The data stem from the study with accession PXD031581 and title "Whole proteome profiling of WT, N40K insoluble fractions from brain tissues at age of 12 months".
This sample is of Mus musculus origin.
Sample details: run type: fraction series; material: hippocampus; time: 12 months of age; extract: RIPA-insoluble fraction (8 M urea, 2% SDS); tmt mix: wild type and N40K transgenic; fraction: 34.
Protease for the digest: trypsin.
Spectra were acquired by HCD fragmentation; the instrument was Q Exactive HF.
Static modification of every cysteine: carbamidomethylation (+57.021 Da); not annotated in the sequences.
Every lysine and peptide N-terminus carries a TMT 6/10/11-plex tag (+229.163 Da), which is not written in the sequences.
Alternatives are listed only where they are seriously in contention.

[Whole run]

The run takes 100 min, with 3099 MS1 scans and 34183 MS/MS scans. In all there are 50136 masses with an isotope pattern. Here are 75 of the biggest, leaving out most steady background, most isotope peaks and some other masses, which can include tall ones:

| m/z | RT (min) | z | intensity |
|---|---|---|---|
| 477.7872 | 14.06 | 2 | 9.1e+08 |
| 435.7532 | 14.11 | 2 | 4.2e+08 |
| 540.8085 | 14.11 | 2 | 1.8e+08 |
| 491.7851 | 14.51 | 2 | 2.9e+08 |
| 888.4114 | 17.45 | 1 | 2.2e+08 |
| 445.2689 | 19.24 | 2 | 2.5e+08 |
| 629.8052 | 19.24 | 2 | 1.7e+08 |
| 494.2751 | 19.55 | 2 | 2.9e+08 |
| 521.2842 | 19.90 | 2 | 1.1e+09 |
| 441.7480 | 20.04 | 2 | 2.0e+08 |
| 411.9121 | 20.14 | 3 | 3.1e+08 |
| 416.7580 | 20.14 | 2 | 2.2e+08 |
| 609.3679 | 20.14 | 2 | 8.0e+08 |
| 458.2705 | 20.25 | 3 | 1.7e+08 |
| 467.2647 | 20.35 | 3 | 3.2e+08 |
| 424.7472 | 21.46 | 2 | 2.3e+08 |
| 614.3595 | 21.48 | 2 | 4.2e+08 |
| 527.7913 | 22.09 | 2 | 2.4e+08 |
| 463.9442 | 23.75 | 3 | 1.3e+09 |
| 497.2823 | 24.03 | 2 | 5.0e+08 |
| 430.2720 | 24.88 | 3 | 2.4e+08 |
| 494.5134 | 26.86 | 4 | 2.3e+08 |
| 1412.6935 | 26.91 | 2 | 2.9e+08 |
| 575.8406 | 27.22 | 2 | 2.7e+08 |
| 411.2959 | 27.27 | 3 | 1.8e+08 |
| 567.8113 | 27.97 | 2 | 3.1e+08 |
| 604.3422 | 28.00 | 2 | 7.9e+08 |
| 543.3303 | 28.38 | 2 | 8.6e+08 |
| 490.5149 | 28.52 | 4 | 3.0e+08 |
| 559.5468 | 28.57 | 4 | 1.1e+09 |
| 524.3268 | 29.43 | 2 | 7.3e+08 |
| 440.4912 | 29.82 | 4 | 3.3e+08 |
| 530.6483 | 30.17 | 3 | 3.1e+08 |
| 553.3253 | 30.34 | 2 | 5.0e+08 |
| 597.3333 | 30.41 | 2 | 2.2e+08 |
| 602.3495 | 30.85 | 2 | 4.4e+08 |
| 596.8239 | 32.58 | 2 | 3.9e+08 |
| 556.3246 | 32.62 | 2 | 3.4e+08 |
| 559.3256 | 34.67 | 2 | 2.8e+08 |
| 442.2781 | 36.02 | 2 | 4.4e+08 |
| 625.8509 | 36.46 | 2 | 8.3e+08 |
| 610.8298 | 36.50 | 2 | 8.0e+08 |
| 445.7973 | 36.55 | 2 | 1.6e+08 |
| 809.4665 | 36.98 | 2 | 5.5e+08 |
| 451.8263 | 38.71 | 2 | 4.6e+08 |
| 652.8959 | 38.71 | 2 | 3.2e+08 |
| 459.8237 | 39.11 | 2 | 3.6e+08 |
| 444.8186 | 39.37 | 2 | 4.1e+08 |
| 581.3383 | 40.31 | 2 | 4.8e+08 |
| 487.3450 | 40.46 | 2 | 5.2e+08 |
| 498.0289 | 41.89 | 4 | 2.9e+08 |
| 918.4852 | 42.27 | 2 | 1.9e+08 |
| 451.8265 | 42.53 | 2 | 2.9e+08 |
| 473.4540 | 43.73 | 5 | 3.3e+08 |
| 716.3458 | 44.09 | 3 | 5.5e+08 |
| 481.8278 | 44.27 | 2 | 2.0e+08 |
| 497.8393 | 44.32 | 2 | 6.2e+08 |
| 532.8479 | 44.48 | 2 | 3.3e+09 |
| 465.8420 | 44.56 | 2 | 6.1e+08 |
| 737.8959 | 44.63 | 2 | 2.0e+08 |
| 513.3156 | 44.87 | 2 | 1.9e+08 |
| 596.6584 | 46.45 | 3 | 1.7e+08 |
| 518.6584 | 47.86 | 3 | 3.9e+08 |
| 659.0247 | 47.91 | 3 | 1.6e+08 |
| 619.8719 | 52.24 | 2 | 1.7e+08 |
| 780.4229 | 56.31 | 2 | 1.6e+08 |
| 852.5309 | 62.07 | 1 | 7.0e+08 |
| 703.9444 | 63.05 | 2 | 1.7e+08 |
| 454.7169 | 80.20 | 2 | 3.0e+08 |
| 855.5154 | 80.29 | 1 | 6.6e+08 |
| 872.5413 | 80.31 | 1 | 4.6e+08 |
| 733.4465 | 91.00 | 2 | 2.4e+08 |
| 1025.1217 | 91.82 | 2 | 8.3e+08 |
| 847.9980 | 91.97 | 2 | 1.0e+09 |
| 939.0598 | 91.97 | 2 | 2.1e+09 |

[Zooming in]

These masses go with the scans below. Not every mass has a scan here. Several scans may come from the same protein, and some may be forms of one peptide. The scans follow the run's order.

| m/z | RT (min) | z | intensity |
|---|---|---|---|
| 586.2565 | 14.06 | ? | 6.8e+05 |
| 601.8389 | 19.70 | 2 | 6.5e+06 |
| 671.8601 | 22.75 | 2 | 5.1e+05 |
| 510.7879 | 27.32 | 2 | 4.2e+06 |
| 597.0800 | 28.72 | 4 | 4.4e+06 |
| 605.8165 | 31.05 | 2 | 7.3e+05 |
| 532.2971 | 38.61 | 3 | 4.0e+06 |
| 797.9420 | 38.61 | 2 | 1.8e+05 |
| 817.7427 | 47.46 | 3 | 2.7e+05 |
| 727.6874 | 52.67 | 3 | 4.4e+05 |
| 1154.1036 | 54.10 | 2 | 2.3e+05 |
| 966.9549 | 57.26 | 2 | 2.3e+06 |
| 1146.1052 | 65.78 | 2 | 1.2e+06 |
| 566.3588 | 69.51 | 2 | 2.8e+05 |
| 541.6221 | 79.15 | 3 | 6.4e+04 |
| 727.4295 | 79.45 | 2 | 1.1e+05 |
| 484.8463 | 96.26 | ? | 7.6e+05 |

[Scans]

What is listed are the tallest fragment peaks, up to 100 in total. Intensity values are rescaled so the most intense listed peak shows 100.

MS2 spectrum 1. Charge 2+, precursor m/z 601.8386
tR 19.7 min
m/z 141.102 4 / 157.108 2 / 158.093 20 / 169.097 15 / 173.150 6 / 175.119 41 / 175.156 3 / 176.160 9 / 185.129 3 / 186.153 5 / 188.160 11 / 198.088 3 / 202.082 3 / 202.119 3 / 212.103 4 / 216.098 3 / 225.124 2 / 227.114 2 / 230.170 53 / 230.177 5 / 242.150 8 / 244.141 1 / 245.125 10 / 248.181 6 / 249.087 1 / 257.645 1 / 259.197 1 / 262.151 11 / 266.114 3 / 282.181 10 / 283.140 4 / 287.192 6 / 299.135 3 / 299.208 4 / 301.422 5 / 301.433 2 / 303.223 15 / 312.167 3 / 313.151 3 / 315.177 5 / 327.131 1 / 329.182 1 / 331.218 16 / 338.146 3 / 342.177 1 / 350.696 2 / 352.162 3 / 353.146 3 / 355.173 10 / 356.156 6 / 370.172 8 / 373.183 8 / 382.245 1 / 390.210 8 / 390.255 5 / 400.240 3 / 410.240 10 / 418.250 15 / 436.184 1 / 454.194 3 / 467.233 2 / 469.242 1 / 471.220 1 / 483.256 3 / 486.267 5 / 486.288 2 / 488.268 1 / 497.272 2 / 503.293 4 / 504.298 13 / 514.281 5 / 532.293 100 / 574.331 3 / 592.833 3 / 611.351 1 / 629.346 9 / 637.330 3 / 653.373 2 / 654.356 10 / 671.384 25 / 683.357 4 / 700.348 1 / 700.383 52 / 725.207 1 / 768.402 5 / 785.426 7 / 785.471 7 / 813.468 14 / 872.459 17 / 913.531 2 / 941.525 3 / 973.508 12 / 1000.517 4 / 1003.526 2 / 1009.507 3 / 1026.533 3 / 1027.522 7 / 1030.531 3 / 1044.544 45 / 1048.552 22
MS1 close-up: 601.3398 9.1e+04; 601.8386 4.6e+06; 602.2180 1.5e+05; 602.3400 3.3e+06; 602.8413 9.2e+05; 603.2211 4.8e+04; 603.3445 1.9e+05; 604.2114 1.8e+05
Interpretation: TSNPALQSR - very high, 99%
Protein: Myocardin-related transcription factor B (Mrtfb, P59759)
Annotated peaks:
141.102  PA-CO internal
157.108  y1-H2O
158.093  y1-NH3
169.097  PA internal
175.119  y1
185.129  AL internal
198.088  QS-H2O internal
202.082  SN internal
212.103  NP internal
216.098  QS internal
230.170  cleaved tag
242.150  LQ internal
244.141  y2-H2O
245.125  y2-NH3
262.151  y2
282.181  PAL internal
283.140  NPA internal
299.135  SNP internal
303.223  a1
329.182  LQS internal
331.218  b1
370.172  SNPA internal
373.183  y3-NH3
390.210  y3
390.255  a2
400.240  b2-H2O
410.240  PALQ internal
418.250  b2
486.267  y4-NH3
497.272  PALQS internal
503.293  y4
504.298  a3
514.281  b3-H2O
532.293  b3
574.331  y5
592.833  precursor-H2O++
629.346  b4
653.373  y6-H2O
654.356  y6-NH3
671.384  y6
683.357  b5-NH3
700.383  b5
768.402  y7-NH3
785.426  y7
785.471  a6
813.468  b6
872.459  y8
913.531  a7
941.525  b7

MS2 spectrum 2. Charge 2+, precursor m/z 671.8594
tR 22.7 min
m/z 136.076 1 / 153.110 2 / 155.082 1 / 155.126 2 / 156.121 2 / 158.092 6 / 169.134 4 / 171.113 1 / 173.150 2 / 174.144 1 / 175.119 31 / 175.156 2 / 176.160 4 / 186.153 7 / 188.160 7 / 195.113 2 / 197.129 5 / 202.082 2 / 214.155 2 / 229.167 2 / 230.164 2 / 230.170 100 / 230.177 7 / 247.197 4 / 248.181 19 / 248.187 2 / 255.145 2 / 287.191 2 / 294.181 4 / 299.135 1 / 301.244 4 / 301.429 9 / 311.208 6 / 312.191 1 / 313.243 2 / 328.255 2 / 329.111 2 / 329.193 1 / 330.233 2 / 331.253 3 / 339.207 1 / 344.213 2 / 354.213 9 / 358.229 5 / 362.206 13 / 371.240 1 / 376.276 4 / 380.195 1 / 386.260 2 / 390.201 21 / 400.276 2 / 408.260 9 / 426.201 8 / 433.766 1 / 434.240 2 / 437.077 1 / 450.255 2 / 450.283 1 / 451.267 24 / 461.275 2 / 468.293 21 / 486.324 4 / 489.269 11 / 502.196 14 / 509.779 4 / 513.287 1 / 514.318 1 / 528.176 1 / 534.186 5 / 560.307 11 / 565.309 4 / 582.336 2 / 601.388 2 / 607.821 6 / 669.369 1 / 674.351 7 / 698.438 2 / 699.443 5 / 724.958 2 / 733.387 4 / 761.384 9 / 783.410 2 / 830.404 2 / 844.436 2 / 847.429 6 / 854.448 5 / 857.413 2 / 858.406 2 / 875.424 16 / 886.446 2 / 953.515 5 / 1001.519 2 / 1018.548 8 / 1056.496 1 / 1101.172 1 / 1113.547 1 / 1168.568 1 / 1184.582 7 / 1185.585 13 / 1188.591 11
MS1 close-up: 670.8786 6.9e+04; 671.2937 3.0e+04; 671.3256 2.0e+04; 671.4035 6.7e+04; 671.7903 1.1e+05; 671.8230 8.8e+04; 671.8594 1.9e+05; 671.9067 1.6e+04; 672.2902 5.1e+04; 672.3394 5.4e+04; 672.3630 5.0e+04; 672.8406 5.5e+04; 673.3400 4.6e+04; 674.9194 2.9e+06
Interpretation: CVANSNPPVR - very high, 99%
Protein: MAM domain-containing glycosylphosphatidylinositol anchor protein 2 (Mdga2, P60755)
Annotated peaks:
158.092  y1-NH3
175.119  y1
230.170  cleaved tag
294.181  PPV internal
299.135  SNP internal
354.213  y3-NH3
362.206  a1
371.240  y3
390.201  b1
450.283  y4-H2O
451.267  y4-NH3
461.275  a2
468.293  y4
489.269  b2
560.307  b3
565.309  y5-NH3
582.336  y5
669.369  y6
674.351  b4
733.387  a5
761.384  b5
783.410  y7
847.429  a6
854.448  y8
857.413  b6-H2O
858.406  b6-NH3
875.424  b6
953.515  y9

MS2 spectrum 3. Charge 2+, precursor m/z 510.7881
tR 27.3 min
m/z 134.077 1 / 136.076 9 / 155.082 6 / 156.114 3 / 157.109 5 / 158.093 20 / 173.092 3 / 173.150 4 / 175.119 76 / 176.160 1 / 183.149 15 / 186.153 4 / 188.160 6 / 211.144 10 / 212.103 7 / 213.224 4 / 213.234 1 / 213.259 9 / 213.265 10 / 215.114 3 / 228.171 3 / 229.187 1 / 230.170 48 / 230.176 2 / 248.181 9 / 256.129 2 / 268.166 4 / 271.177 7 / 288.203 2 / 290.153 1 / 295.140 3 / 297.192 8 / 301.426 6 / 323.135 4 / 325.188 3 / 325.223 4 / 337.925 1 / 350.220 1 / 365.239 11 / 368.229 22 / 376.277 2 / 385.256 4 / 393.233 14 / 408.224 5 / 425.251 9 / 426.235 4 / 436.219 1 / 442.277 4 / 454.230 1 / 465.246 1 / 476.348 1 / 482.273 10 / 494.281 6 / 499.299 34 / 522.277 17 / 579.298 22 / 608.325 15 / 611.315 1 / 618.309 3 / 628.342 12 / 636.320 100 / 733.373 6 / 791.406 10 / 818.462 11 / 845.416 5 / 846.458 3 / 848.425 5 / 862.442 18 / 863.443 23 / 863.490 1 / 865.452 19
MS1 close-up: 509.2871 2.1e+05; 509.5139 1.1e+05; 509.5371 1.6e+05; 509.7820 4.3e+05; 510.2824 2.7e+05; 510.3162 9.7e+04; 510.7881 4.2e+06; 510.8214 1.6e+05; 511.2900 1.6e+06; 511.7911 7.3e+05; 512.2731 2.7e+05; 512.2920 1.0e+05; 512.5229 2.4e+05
Interpretation: YEGGPLR - very high, 99%
Protein: Caskin-1 (Caskin1, Q6P9K8)
Annotated peaks:
136.076  immonium Y
155.082  GP internal
157.109  y1-H2O
158.093  y1-NH3
175.119  y1
183.149  PL-CO internal
211.144  PL internal
212.103  GGP internal
230.170  cleaved tag
268.166  GPL internal
271.177  y2-NH3
288.203  y2
325.188  GGPL internal
365.239  a1
368.229  y3-NH3
385.256  y3
393.233  b1
425.251  y4-NH3
442.277  y4
482.273  y5-NH3
494.281  a2
499.299  y5
522.277  b2
579.298  b3
608.325  a4
611.315  y6-NH3
618.309  b4-H2O
628.342  y6
636.320  b4
733.373  b5
818.462  a6
846.458  b6

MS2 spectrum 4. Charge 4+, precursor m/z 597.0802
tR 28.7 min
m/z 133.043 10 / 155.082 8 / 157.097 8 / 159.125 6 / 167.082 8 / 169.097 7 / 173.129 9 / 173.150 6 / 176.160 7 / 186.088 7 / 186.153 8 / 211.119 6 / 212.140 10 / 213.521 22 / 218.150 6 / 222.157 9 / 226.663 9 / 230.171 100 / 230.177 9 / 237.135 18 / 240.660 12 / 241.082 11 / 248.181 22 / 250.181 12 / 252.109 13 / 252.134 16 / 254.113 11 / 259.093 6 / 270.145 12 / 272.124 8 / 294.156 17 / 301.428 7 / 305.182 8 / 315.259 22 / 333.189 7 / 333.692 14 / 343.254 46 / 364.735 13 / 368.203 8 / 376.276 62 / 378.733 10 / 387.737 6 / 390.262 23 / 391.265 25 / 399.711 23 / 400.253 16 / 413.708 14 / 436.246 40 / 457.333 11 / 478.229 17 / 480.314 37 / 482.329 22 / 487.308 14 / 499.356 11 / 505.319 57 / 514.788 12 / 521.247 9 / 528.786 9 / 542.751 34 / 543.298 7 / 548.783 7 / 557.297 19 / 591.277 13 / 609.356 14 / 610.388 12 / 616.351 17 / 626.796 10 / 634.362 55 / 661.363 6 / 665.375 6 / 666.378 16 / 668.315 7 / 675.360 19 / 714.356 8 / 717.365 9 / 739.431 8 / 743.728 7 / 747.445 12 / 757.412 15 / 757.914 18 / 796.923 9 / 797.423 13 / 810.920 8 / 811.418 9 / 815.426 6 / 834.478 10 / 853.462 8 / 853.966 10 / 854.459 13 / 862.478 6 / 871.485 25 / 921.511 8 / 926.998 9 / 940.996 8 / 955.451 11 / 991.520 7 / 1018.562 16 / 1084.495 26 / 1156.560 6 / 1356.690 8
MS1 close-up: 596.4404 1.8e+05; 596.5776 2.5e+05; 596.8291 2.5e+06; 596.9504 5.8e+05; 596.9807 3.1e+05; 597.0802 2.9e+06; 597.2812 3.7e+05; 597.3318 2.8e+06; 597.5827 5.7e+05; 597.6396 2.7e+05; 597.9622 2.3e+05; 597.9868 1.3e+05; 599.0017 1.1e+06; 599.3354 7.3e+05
Interpretation: IRQEDGQGPRPSSIEEK picked at isotope +1 - very high, 99%
Protein: Caskin-1 (Caskin1, Q6P9K8)
Annotated peaks:
230.171  cleaved tag
250.181  b2++
254.113  PSS-H2O internal
272.124  PSS internal
315.259  a1
343.254  b1
376.276  y1
378.733  b4++
436.246  b5++
482.329  b2-NH3
487.308  y2-H2O
499.356  b2
505.319  y2
528.786  b7++
548.783  b8-NH3++
557.297  b8++
610.388  b3-NH3
616.351  y3-H2O
634.362  y3
675.360  b10-NH3++
739.431  b4-NH3
747.445  y4
757.412  y12++
757.914  y12++ isotope
810.920  b13-NH3++
811.418  b13-NH3++ isotope
834.478  y5
854.459  b5-NH3
871.485  b5
921.511  y6
1018.562  y7

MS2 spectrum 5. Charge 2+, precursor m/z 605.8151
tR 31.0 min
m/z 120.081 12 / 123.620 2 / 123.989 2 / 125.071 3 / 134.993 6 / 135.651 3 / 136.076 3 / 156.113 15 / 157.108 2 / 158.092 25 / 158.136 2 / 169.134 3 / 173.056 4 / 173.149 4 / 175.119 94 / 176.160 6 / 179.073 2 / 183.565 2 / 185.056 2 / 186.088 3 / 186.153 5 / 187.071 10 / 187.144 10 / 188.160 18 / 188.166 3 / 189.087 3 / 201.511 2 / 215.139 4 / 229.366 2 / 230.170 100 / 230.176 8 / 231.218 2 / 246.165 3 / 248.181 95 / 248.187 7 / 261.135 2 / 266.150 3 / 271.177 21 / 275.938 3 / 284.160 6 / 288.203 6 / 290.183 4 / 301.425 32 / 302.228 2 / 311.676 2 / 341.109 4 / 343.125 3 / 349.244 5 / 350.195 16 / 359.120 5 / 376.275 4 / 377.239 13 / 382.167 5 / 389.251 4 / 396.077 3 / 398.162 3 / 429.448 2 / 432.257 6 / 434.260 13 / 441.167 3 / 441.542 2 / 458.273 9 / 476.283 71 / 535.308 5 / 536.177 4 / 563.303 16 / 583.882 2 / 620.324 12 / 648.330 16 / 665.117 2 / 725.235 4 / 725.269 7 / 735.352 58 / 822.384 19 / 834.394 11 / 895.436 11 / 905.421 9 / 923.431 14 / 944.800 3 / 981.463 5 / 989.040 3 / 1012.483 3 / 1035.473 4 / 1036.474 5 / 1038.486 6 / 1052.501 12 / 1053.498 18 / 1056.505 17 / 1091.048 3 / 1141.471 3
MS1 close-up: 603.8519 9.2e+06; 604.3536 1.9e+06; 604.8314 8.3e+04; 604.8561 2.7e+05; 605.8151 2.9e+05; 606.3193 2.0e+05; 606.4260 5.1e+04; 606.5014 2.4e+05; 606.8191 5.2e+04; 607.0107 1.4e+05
Interpretation: FGEGDSTIR - high, 90%
Protein: MAM domain-containing glycosylphosphatidylinositol anchor protein 2 (Mdga2, P60755)
Annotated peaks:
120.081  immonium F
157.108  y1-H2O
158.092  y1-NH3
173.056  GD internal
175.119  y1
187.071  GE internal
187.144  TI-CO internal
189.087  ST internal
215.139  TI internal
230.170  cleaved tag
271.177  y2-NH3
288.203  y2
349.244  a1
359.120  GEGD internal
377.239  b1
389.251  y3
434.260  b2
458.273  y4-H2O
476.283  y4
535.308  a3
563.303  b3
620.324  b4
648.330  y6
735.352  b5
822.384  b6
834.394  y8
895.436  a7
905.421  b7-H2O
923.431  b7

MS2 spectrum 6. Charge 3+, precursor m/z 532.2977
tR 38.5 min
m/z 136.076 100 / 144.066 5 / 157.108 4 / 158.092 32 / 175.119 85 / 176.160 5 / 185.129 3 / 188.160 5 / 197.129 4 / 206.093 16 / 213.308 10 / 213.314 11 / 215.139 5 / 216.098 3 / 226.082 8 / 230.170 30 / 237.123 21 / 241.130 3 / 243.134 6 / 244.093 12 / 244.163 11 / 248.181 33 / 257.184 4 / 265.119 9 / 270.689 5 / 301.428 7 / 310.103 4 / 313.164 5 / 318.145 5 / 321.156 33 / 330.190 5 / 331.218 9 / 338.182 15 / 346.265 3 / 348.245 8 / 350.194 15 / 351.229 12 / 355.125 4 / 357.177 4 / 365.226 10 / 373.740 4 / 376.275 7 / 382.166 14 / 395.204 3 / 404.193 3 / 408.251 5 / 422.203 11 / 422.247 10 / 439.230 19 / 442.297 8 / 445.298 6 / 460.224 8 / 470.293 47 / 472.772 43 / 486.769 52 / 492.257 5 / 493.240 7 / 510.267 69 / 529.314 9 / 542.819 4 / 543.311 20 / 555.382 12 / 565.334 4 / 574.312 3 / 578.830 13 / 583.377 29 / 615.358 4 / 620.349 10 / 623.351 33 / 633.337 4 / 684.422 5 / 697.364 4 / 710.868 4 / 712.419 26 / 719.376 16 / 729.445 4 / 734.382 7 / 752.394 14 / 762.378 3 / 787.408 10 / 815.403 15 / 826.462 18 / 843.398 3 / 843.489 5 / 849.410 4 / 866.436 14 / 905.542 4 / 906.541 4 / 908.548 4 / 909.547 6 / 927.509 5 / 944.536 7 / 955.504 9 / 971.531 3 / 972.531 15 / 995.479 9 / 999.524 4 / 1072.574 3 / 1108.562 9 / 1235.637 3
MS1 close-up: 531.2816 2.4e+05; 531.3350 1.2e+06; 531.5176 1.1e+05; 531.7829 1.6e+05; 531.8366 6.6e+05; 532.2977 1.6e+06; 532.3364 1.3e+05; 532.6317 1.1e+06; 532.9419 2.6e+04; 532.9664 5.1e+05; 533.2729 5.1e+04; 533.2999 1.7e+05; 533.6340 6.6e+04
Interpretation: TRLENEIATYR - very high, 99%
Annotated peaks:
136.076  immonium Y
157.108  y1-H2O
158.092  y1-NH3
175.119  y1
185.129  IA internal
215.139  LE-CO internal
216.098  EN-CO internal
226.082  EN-H2O internal
230.170  cleaved tag
237.123  TY-CO internal
243.134  LE internal
244.093  EN internal
244.163  b2++
265.119  TY internal
321.156  y2-NH3
331.218  b1
338.182  y2
357.177  LEN internal
365.226  b4++
422.203  y3-NH3
422.247  b5++
439.230  y3
470.293  b2-NH3
486.769  b6++
492.257  y4-H2O
493.240  y4-NH3
510.267  y4
543.311  b7++
578.830  b8++
583.377  b3-NH3
620.349  b9-H2O++
623.351  y5
712.419  b4-NH3
729.445  b4
734.382  y6-H2O
752.394  y6
826.462  b5-NH3
843.489  b5
849.410  y7-NH3
866.436  y7
944.536  a6
955.504  b6-NH3
972.531  b6
995.479  y8
1108.562  y9

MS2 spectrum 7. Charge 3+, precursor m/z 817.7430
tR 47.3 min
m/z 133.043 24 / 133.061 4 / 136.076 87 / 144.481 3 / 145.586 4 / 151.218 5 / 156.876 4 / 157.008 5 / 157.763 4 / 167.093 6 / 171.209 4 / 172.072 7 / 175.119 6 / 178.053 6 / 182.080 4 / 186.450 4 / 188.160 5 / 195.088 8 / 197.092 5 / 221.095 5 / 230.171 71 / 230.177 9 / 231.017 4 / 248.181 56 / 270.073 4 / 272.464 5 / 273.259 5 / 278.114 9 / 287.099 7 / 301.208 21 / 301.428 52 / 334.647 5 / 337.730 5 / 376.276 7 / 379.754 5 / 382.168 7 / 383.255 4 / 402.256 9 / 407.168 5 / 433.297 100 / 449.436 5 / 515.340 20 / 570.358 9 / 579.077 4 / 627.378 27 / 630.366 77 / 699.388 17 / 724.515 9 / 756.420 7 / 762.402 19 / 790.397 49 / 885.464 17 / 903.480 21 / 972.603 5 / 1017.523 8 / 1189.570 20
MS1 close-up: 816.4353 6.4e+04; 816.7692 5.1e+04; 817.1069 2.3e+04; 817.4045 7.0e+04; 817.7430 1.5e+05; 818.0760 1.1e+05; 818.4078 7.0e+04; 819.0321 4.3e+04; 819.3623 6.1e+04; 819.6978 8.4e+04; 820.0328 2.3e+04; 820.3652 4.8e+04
Interpretation: ATLDCLNGDYNVEEGHGK picked at isotope +1 - very high, 98%
Protein: Adenylate cyclase type 8 (Adcy8, P97490)
Annotated peaks:
133.043  immonium C(cam)
136.076  immonium Y
167.093  GH-CO internal
172.072  NG internal
195.088  GH internal
230.171  cleaved tag
278.114  YN internal
287.099  NGD internal
301.208  b1
376.276  y1
402.256  b2
433.297  y2
515.340  b3
570.358  y3
627.378  y4
630.366  b4
756.420  y5
762.402  a5
790.397  b5
885.464  y6
903.480  b6
1017.523  b7
1189.570  b9

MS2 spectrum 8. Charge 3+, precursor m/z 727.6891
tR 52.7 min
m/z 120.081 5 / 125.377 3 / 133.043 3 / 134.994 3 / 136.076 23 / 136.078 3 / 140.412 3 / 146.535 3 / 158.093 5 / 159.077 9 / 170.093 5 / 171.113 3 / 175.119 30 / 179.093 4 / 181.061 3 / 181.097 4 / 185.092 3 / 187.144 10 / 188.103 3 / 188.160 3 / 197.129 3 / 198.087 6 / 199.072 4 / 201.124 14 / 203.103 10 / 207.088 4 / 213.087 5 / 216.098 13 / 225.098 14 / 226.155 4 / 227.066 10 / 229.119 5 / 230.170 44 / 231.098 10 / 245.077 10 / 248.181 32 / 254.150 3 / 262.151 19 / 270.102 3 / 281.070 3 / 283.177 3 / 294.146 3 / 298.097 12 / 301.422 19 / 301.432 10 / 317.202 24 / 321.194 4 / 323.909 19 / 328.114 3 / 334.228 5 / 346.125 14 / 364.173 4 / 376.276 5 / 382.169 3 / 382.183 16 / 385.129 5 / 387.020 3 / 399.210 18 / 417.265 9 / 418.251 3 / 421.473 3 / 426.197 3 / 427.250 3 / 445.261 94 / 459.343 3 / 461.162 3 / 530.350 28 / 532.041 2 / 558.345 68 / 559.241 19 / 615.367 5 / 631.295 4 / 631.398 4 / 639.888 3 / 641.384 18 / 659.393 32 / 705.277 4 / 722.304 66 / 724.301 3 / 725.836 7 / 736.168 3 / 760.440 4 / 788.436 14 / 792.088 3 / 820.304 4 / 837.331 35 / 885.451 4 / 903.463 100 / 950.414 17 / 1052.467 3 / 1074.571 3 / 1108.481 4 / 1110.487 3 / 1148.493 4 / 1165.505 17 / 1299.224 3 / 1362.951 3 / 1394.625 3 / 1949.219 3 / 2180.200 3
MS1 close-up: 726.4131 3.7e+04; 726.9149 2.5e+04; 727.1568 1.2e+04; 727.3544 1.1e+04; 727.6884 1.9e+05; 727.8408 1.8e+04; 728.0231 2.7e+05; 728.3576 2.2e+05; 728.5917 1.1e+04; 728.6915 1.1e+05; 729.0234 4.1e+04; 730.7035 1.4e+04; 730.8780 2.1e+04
Interpretation: SQLTEDLGGTLDYCHSR - very high, 99%
Protein: Guanine nucleotide exchange factor DBS (Mcf2l, E9PXE2)
Annotated peaks:
133.043  immonium C(cam)
136.076  immonium Y
158.093  y1-NH3
159.077  GT internal
171.113  LG internal
175.119  y1
198.087  GGT-H2O internal
201.124  DL-CO internal
203.103  TE-CO internal
207.088  HS-H2O internal
213.087  TE-H2O internal
216.098  GGT internal
225.098  HS internal
227.066  ED-H2O internal
229.119  DL internal
230.170  cleaved tag
231.098  TE internal
245.077  ED internal
262.151  y2
270.102  CH-CO internal
298.097  CH internal
317.202  b1
328.114  TED-H2O internal
346.125  TED internal
382.183  y3-NH3
385.129  CHS internal
399.210  y3
417.265  a2
427.250  b2-H2O
445.261  b2
461.162  YCH internal
530.350  a3
558.345  b3
559.241  y4
631.398  a4
641.384  b4-H2O
659.393  b4
705.277  y5-NH3
722.304  y5
760.440  a5
788.436  b5
820.304  y6-NH3
837.331  y6
885.451  b6-H2O
903.463  b6
950.414  y7
1108.481  y9
1165.505  y10

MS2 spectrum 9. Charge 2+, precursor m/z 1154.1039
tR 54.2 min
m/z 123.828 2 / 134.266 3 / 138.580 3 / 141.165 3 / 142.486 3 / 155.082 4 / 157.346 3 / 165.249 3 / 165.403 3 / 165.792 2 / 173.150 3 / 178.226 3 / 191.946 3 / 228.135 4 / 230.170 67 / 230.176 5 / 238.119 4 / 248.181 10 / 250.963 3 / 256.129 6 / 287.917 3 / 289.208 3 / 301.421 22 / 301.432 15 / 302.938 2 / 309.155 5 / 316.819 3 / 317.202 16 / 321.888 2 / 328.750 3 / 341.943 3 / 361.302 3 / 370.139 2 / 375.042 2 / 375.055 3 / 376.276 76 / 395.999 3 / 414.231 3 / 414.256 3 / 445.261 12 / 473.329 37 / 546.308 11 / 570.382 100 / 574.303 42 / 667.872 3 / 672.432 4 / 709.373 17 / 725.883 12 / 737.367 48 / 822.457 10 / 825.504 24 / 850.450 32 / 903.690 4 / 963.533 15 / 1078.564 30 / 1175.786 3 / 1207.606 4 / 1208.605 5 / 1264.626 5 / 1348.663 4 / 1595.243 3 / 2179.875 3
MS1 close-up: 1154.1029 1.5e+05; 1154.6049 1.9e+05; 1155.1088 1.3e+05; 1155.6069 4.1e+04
Interpretation: SQEYLLDEGM(ox)APGTPPK - very high, 99%
Protein: Caskin-1 (Caskin1, Q6P9K8)
Annotated peaks:
155.082  PG internal
230.170  cleaved tag
238.119  PGT-H2O internal
256.129  PGT internal
289.208  a1
317.202  b1
376.276  y1
445.261  b2
473.329  y2
546.308  a3
570.382  y3
574.303  b3
709.373  a4
737.367  b4
822.457  a5
825.504  y6
850.450  b5
963.533  b6
1078.564  b7
1207.606  b8
1208.605  b8 isotope
1264.626  b9

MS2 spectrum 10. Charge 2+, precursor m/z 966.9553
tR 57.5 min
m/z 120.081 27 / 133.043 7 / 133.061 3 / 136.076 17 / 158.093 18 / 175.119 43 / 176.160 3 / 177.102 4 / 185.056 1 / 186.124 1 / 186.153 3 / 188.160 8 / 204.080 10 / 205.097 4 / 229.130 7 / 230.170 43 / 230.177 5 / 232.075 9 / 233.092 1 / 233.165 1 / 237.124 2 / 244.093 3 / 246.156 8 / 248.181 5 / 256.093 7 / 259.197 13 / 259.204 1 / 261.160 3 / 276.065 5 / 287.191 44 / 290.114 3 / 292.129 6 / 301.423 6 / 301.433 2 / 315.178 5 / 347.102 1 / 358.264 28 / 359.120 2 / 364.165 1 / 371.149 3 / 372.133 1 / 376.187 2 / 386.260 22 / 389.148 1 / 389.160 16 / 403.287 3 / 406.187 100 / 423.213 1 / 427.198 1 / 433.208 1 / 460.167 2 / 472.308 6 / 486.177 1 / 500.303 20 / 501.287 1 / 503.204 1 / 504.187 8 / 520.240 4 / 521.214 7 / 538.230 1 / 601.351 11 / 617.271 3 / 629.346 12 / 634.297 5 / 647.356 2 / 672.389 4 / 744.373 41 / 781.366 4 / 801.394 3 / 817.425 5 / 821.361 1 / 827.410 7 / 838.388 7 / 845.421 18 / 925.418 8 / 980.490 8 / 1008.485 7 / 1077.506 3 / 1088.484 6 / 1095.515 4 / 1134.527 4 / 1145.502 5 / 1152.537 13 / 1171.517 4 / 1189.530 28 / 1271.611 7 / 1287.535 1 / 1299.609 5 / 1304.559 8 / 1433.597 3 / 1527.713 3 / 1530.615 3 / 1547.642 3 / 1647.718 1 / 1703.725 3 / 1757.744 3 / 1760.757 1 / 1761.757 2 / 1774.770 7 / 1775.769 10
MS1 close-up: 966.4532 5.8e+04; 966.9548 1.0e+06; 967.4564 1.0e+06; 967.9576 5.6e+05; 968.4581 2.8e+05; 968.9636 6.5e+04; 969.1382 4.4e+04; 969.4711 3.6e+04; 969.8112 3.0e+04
Interpretation: GVNEDTYSGFLDCAR - very high, 99%
Protein: Mitochondrial glutamate carrier 1 (Slc25a22, Q9D6M3)
Annotated peaks:
120.081  immonium F
133.043  immonium C(cam)
136.076  immonium Y
158.093  y1-NH3
175.119  y1
177.102  GF-CO internal
204.080  CA-CO internal
205.097  GF internal
229.130  y2-NH3
230.170  cleaved tag
232.075  CA internal
233.165  FL-CO internal
244.093  NE internal
246.156  y2
259.197  a1
261.160  FL internal
276.065  DC internal
287.191  b1
292.129  SGF internal
347.102  DCA internal
358.264  a2
359.120  NED internal
376.187  FLD internal
386.260  b2
389.148  LDC internal
389.160  y3-NH3
406.187  y3
433.208  GFLD internal
460.167  NEDT internal
472.308  a3
500.303  b3
503.204  y4-H2O
504.187  y4-NH3
521.214  y4
601.351  a4
617.271  y5-NH3
629.346  b4
634.297  y5
744.373  b5
781.366  y6
817.425  a6
821.361  y7-NH3
827.410  b6-H2O
838.388  y7
845.421  b6
925.418  y8
980.490  a7
1008.485  b7
1077.506  b8-H2O
1088.484  y9
1095.515  b8
1134.527  b9-H2O
1152.537  b9
1171.517  y10-H2O
1189.530  y10
1271.611  a10
1287.535  y11-NH3
1299.609  b10
1304.559  y11
1433.597  y12
1527.713  b12
1530.615  y13-NH3
1547.642  y13

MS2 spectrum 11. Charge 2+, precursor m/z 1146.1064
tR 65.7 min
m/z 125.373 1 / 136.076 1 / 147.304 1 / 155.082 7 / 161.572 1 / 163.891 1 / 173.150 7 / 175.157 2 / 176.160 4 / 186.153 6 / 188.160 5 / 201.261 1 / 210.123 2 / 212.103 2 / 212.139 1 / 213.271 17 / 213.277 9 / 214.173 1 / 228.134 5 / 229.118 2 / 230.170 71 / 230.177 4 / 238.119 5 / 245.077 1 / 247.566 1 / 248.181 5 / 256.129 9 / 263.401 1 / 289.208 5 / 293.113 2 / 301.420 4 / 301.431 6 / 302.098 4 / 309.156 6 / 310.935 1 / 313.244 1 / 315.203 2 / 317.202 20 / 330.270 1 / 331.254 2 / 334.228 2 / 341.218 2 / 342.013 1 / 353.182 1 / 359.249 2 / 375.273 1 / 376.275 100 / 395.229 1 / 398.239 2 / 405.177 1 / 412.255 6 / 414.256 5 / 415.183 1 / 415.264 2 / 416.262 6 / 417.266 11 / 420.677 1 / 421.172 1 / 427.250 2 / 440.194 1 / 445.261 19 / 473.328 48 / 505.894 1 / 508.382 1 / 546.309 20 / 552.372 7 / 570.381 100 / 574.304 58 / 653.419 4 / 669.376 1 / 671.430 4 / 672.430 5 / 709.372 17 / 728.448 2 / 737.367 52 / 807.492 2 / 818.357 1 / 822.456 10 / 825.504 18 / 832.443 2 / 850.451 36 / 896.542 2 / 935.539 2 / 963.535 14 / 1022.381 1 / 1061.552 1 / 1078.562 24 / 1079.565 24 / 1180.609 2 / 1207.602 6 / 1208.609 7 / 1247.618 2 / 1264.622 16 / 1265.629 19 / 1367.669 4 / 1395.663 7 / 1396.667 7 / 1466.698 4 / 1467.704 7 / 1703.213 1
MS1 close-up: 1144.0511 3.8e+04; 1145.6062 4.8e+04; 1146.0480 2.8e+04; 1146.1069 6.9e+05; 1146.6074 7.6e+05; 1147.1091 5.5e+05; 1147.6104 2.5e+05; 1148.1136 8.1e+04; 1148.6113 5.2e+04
Against scan 9, the neutral mass is about 16.00 Da lighter. The peaks in common include that scan's b6, b7, b8, b9, y1, y2, y3 and y6.
Interpretation: SQEYLLDEGMAPGTPPK - very high, 99%
Protein: Caskin-1 (Caskin1, Q6P9K8)
Annotated peaks:
136.076  immonium Y
155.082  PG internal
229.118  LD internal
230.170  cleaved tag
238.119  PGT-H2O internal
245.077  DE internal
256.129  PGT internal
289.208  a1
293.113  EY internal
302.098  DEG internal
317.202  b1
353.182  PGTP internal
359.249  y1-NH3
376.275  y1
415.183  LDEG internal
417.266  a2
421.172  QEY internal
427.250  b2-H2O
445.261  b2
473.328  y2
546.309  a3
552.372  y3-H2O
570.381  y3
574.304  b3
653.419  y4-H2O
671.430  y4
709.372  a4
728.448  y5
737.367  b4
807.492  y6-H2O
822.456  a5
825.504  y6
832.443  b5-H2O
850.451  b5
896.542  y7
935.539  a6
963.535  b6
1078.562  b7
1079.565  b7 isotope
1207.602  b8
1208.609  b8 isotope
1264.622  b9
1265.629  b9 isotope
1367.669  a10
1395.663  b10
1396.667  b10 isotope
1466.698  b11
1467.704  b11 isotope

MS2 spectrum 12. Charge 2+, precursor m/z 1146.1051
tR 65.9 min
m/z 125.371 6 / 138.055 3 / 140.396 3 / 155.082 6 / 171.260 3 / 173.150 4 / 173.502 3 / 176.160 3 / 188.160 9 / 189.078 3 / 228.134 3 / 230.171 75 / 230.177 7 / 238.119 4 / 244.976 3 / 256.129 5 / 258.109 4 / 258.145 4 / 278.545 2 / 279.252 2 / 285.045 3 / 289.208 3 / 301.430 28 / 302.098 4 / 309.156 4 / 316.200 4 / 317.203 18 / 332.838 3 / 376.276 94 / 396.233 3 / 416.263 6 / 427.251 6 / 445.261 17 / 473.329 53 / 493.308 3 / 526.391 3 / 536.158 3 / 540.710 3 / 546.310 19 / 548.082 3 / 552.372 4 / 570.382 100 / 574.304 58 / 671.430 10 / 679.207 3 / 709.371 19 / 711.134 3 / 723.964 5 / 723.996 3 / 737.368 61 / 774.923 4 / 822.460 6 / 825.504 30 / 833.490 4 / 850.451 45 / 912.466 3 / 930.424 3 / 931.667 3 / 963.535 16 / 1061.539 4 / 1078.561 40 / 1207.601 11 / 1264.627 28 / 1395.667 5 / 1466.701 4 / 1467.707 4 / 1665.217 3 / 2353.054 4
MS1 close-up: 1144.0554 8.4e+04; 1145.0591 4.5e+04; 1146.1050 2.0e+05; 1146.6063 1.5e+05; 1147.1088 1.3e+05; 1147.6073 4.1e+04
Same precursor as scan 11 and at about the same time. Shared peaks include scan 11's b9, b10, b11, y1, y2, y3, y4 and y6.
Interpretation: SQEYLLDEGMAPGTPPK - very high, 99%
Protein: Caskin-1 (Caskin1, Q6P9K8)
Annotated peaks:
155.082  PG internal
230.171  cleaved tag
238.119  PGT-H2O internal
256.129  PGT internal
258.109  QE internal
289.208  a1
302.098  DEG internal
317.203  b1
376.276  y1
427.251  b2-H2O
445.261  b2
473.329  y2
546.310  a3
552.372  y3-H2O
570.382  y3
574.304  b3
671.430  y4
709.371  a4
737.368  b4
822.460  a5
825.504  y6
850.451  b5
963.535  b6
1061.539  b7-NH3
1078.561  b7
1207.601  b8
1264.627  b9
1395.667  b10
1466.701  b11
1467.707  b11 isotope

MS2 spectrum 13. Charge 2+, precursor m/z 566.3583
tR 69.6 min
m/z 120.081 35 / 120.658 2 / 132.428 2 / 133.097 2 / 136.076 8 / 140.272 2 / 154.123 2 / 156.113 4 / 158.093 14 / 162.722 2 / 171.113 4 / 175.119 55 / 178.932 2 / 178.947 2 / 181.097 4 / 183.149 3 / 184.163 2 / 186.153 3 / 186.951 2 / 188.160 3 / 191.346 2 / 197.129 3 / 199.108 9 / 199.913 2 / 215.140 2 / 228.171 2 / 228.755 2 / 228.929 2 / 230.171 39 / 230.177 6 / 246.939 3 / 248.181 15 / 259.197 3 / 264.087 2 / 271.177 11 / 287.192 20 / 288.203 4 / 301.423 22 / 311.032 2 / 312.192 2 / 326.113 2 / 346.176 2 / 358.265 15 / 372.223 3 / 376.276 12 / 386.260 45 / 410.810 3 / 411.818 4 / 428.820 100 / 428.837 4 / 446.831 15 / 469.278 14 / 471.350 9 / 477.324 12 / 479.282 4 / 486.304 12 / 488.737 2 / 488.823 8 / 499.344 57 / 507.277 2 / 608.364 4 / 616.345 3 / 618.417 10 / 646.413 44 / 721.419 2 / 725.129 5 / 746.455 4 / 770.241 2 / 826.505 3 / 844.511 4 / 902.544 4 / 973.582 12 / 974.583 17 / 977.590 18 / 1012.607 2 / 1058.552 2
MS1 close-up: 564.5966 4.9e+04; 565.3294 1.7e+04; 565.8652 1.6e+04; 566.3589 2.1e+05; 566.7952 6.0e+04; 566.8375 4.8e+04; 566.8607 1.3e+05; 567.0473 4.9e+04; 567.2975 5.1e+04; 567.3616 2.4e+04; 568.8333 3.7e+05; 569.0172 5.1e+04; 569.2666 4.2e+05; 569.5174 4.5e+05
Interpretation: GVIFPTLR - very high, 99%
Protein: Adenylate cyclase type 8 (Adcy8, P97490)
Annotated peaks:
120.081  immonium F
158.093  y1-NH3
171.113  PT-CO internal
175.119  y1
181.097  PT-H2O internal
197.129  TL-H2O internal
199.108  PT internal
215.140  TL internal
230.171  cleaved tag
259.197  a1
271.177  y2-NH3
287.192  b1
288.203  y2
312.192  PTL internal
346.176  FPT internal
358.265  a2
372.223  y3-NH3
386.260  b2
469.278  y4-NH3
471.350  a3
486.304  y4
499.344  b3
616.345  y5-NH3
618.417  a4
646.413  b4
746.455  y6
826.505  b6-H2O
844.511  b6

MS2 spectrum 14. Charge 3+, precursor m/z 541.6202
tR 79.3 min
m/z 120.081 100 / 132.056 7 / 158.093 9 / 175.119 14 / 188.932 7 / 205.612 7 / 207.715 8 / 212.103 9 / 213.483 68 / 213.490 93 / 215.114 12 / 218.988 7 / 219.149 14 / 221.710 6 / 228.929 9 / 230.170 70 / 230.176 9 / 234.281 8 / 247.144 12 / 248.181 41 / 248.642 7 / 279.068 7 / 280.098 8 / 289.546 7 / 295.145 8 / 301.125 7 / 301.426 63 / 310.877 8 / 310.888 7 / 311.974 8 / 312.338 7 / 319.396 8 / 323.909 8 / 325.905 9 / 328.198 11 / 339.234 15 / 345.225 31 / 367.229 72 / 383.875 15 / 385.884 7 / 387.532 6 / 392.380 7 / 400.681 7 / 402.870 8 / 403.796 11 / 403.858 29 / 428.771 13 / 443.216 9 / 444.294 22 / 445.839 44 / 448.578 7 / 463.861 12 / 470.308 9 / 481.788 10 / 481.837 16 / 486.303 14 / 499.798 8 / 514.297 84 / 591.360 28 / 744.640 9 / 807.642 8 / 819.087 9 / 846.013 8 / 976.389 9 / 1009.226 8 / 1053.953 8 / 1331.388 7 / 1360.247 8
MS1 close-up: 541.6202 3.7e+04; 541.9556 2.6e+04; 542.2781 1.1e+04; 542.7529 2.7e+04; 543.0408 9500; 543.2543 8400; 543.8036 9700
Interpretation: HFPNCFFVLGR - very high, 99%
Protein: E3 ubiquitin-protein ligase XIAP (Xiap, Q60989)
Annotated peaks:
120.081  immonium F
158.093  y1-NH3
175.119  y1
215.114  y2-NH3
230.170  cleaved tag
328.198  y3-NH3
339.234  a1
345.225  y3
367.229  b1
443.216  b5++
444.294  y4
486.303  a2
514.297  b2
591.360  y5

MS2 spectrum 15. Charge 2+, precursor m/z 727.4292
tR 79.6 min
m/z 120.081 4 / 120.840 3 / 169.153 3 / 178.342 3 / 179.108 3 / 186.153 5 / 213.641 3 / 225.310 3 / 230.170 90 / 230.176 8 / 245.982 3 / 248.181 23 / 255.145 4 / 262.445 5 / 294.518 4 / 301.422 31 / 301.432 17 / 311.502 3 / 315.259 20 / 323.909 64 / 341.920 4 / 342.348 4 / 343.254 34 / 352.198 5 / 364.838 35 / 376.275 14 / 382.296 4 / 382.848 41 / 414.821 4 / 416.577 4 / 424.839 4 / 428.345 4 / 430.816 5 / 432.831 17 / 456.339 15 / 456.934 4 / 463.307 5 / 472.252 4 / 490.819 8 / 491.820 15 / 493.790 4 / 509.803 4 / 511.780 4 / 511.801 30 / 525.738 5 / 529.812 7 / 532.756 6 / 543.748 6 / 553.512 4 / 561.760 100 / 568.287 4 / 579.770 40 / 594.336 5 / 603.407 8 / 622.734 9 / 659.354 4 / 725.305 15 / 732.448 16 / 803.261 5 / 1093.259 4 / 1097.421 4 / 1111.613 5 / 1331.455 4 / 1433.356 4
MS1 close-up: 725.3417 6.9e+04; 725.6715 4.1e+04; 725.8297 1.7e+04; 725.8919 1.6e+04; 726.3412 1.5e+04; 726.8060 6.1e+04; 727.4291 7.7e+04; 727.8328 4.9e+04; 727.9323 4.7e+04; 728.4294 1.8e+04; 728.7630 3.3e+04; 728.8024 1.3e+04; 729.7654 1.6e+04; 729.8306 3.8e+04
Interpretation: LLFEMQSK - very high, 98%
Protein: Optineurin (Optn, Q8K3K8)
Annotated peaks:
120.081  immonium F
230.170  cleaved tag
315.259  a1
343.254  b1
376.275  y1
428.345  a2
456.339  b2
463.307  y2
603.407  b3
732.448  b4

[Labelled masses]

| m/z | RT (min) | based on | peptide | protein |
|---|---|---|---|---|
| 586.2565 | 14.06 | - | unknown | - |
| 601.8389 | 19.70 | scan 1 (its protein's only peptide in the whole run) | TSNPALQSR | Mrtfb (rests on one peptide) |
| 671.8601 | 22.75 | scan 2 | CVANSNPPVR | Mdga2 |
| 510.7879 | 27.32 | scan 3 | YEGGPLR | Caskin1 |
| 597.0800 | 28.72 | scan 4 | IRQEDGQGPRPSSIEEK picked at isotope +1 | Caskin1 |
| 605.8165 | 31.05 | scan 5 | FGEGDSTIR | Mdga2 |
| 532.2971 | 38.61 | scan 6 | TRLENEIATYR | - |
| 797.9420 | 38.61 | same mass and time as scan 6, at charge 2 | TRLENEIATYR | - |
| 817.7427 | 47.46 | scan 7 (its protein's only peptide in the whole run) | ATLDCLNGDYNVEEGHGK picked at isotope +1 | Adcy8 (rests on one peptide) |
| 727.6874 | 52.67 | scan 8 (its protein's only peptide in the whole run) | SQLTEDLGGTLDYCHSR | Mcf2l (rests on one peptide) |
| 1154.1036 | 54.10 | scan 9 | SQEYLLDEGM(ox)APGTPPK | Caskin1 |
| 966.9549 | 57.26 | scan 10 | GVNEDTYSGFLDCAR | Slc25a22 |
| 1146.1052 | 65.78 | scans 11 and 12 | SQEYLLDEGMAPGTPPK | Caskin1 |
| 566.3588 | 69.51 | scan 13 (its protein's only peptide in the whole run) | GVIFPTLR | Adcy8 (rests on one peptide) |
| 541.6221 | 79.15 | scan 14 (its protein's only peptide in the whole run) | HFPNCFFVLGR | Xiap (rests on one peptide) |
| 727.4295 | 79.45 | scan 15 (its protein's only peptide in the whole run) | LLFEMQSK | Optn (rests on one peptide) |
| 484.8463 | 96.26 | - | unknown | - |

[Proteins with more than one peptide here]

- Scans 2 and 5: 2 peptides of MAM domain-containing glycosylphosphatidylinositol anchor protein 2 (Mdga2, P60755). These scans cover residues 159-168 and 723-731 of its 949 residues.
- Scans 3, 4, 9, 11 and 12: 3 peptides of Caskin-1 (Caskin1, Q6P9K8). These scans cover residues 617-623, 728-744 and 1390-1406 of its 1431 residues.
- Scans 7 and 13: 2 peptides of Adenylate cyclase type 8 (Adcy8, P97490). These scans cover residues 149-156 and 552-569 of its 1249 residues.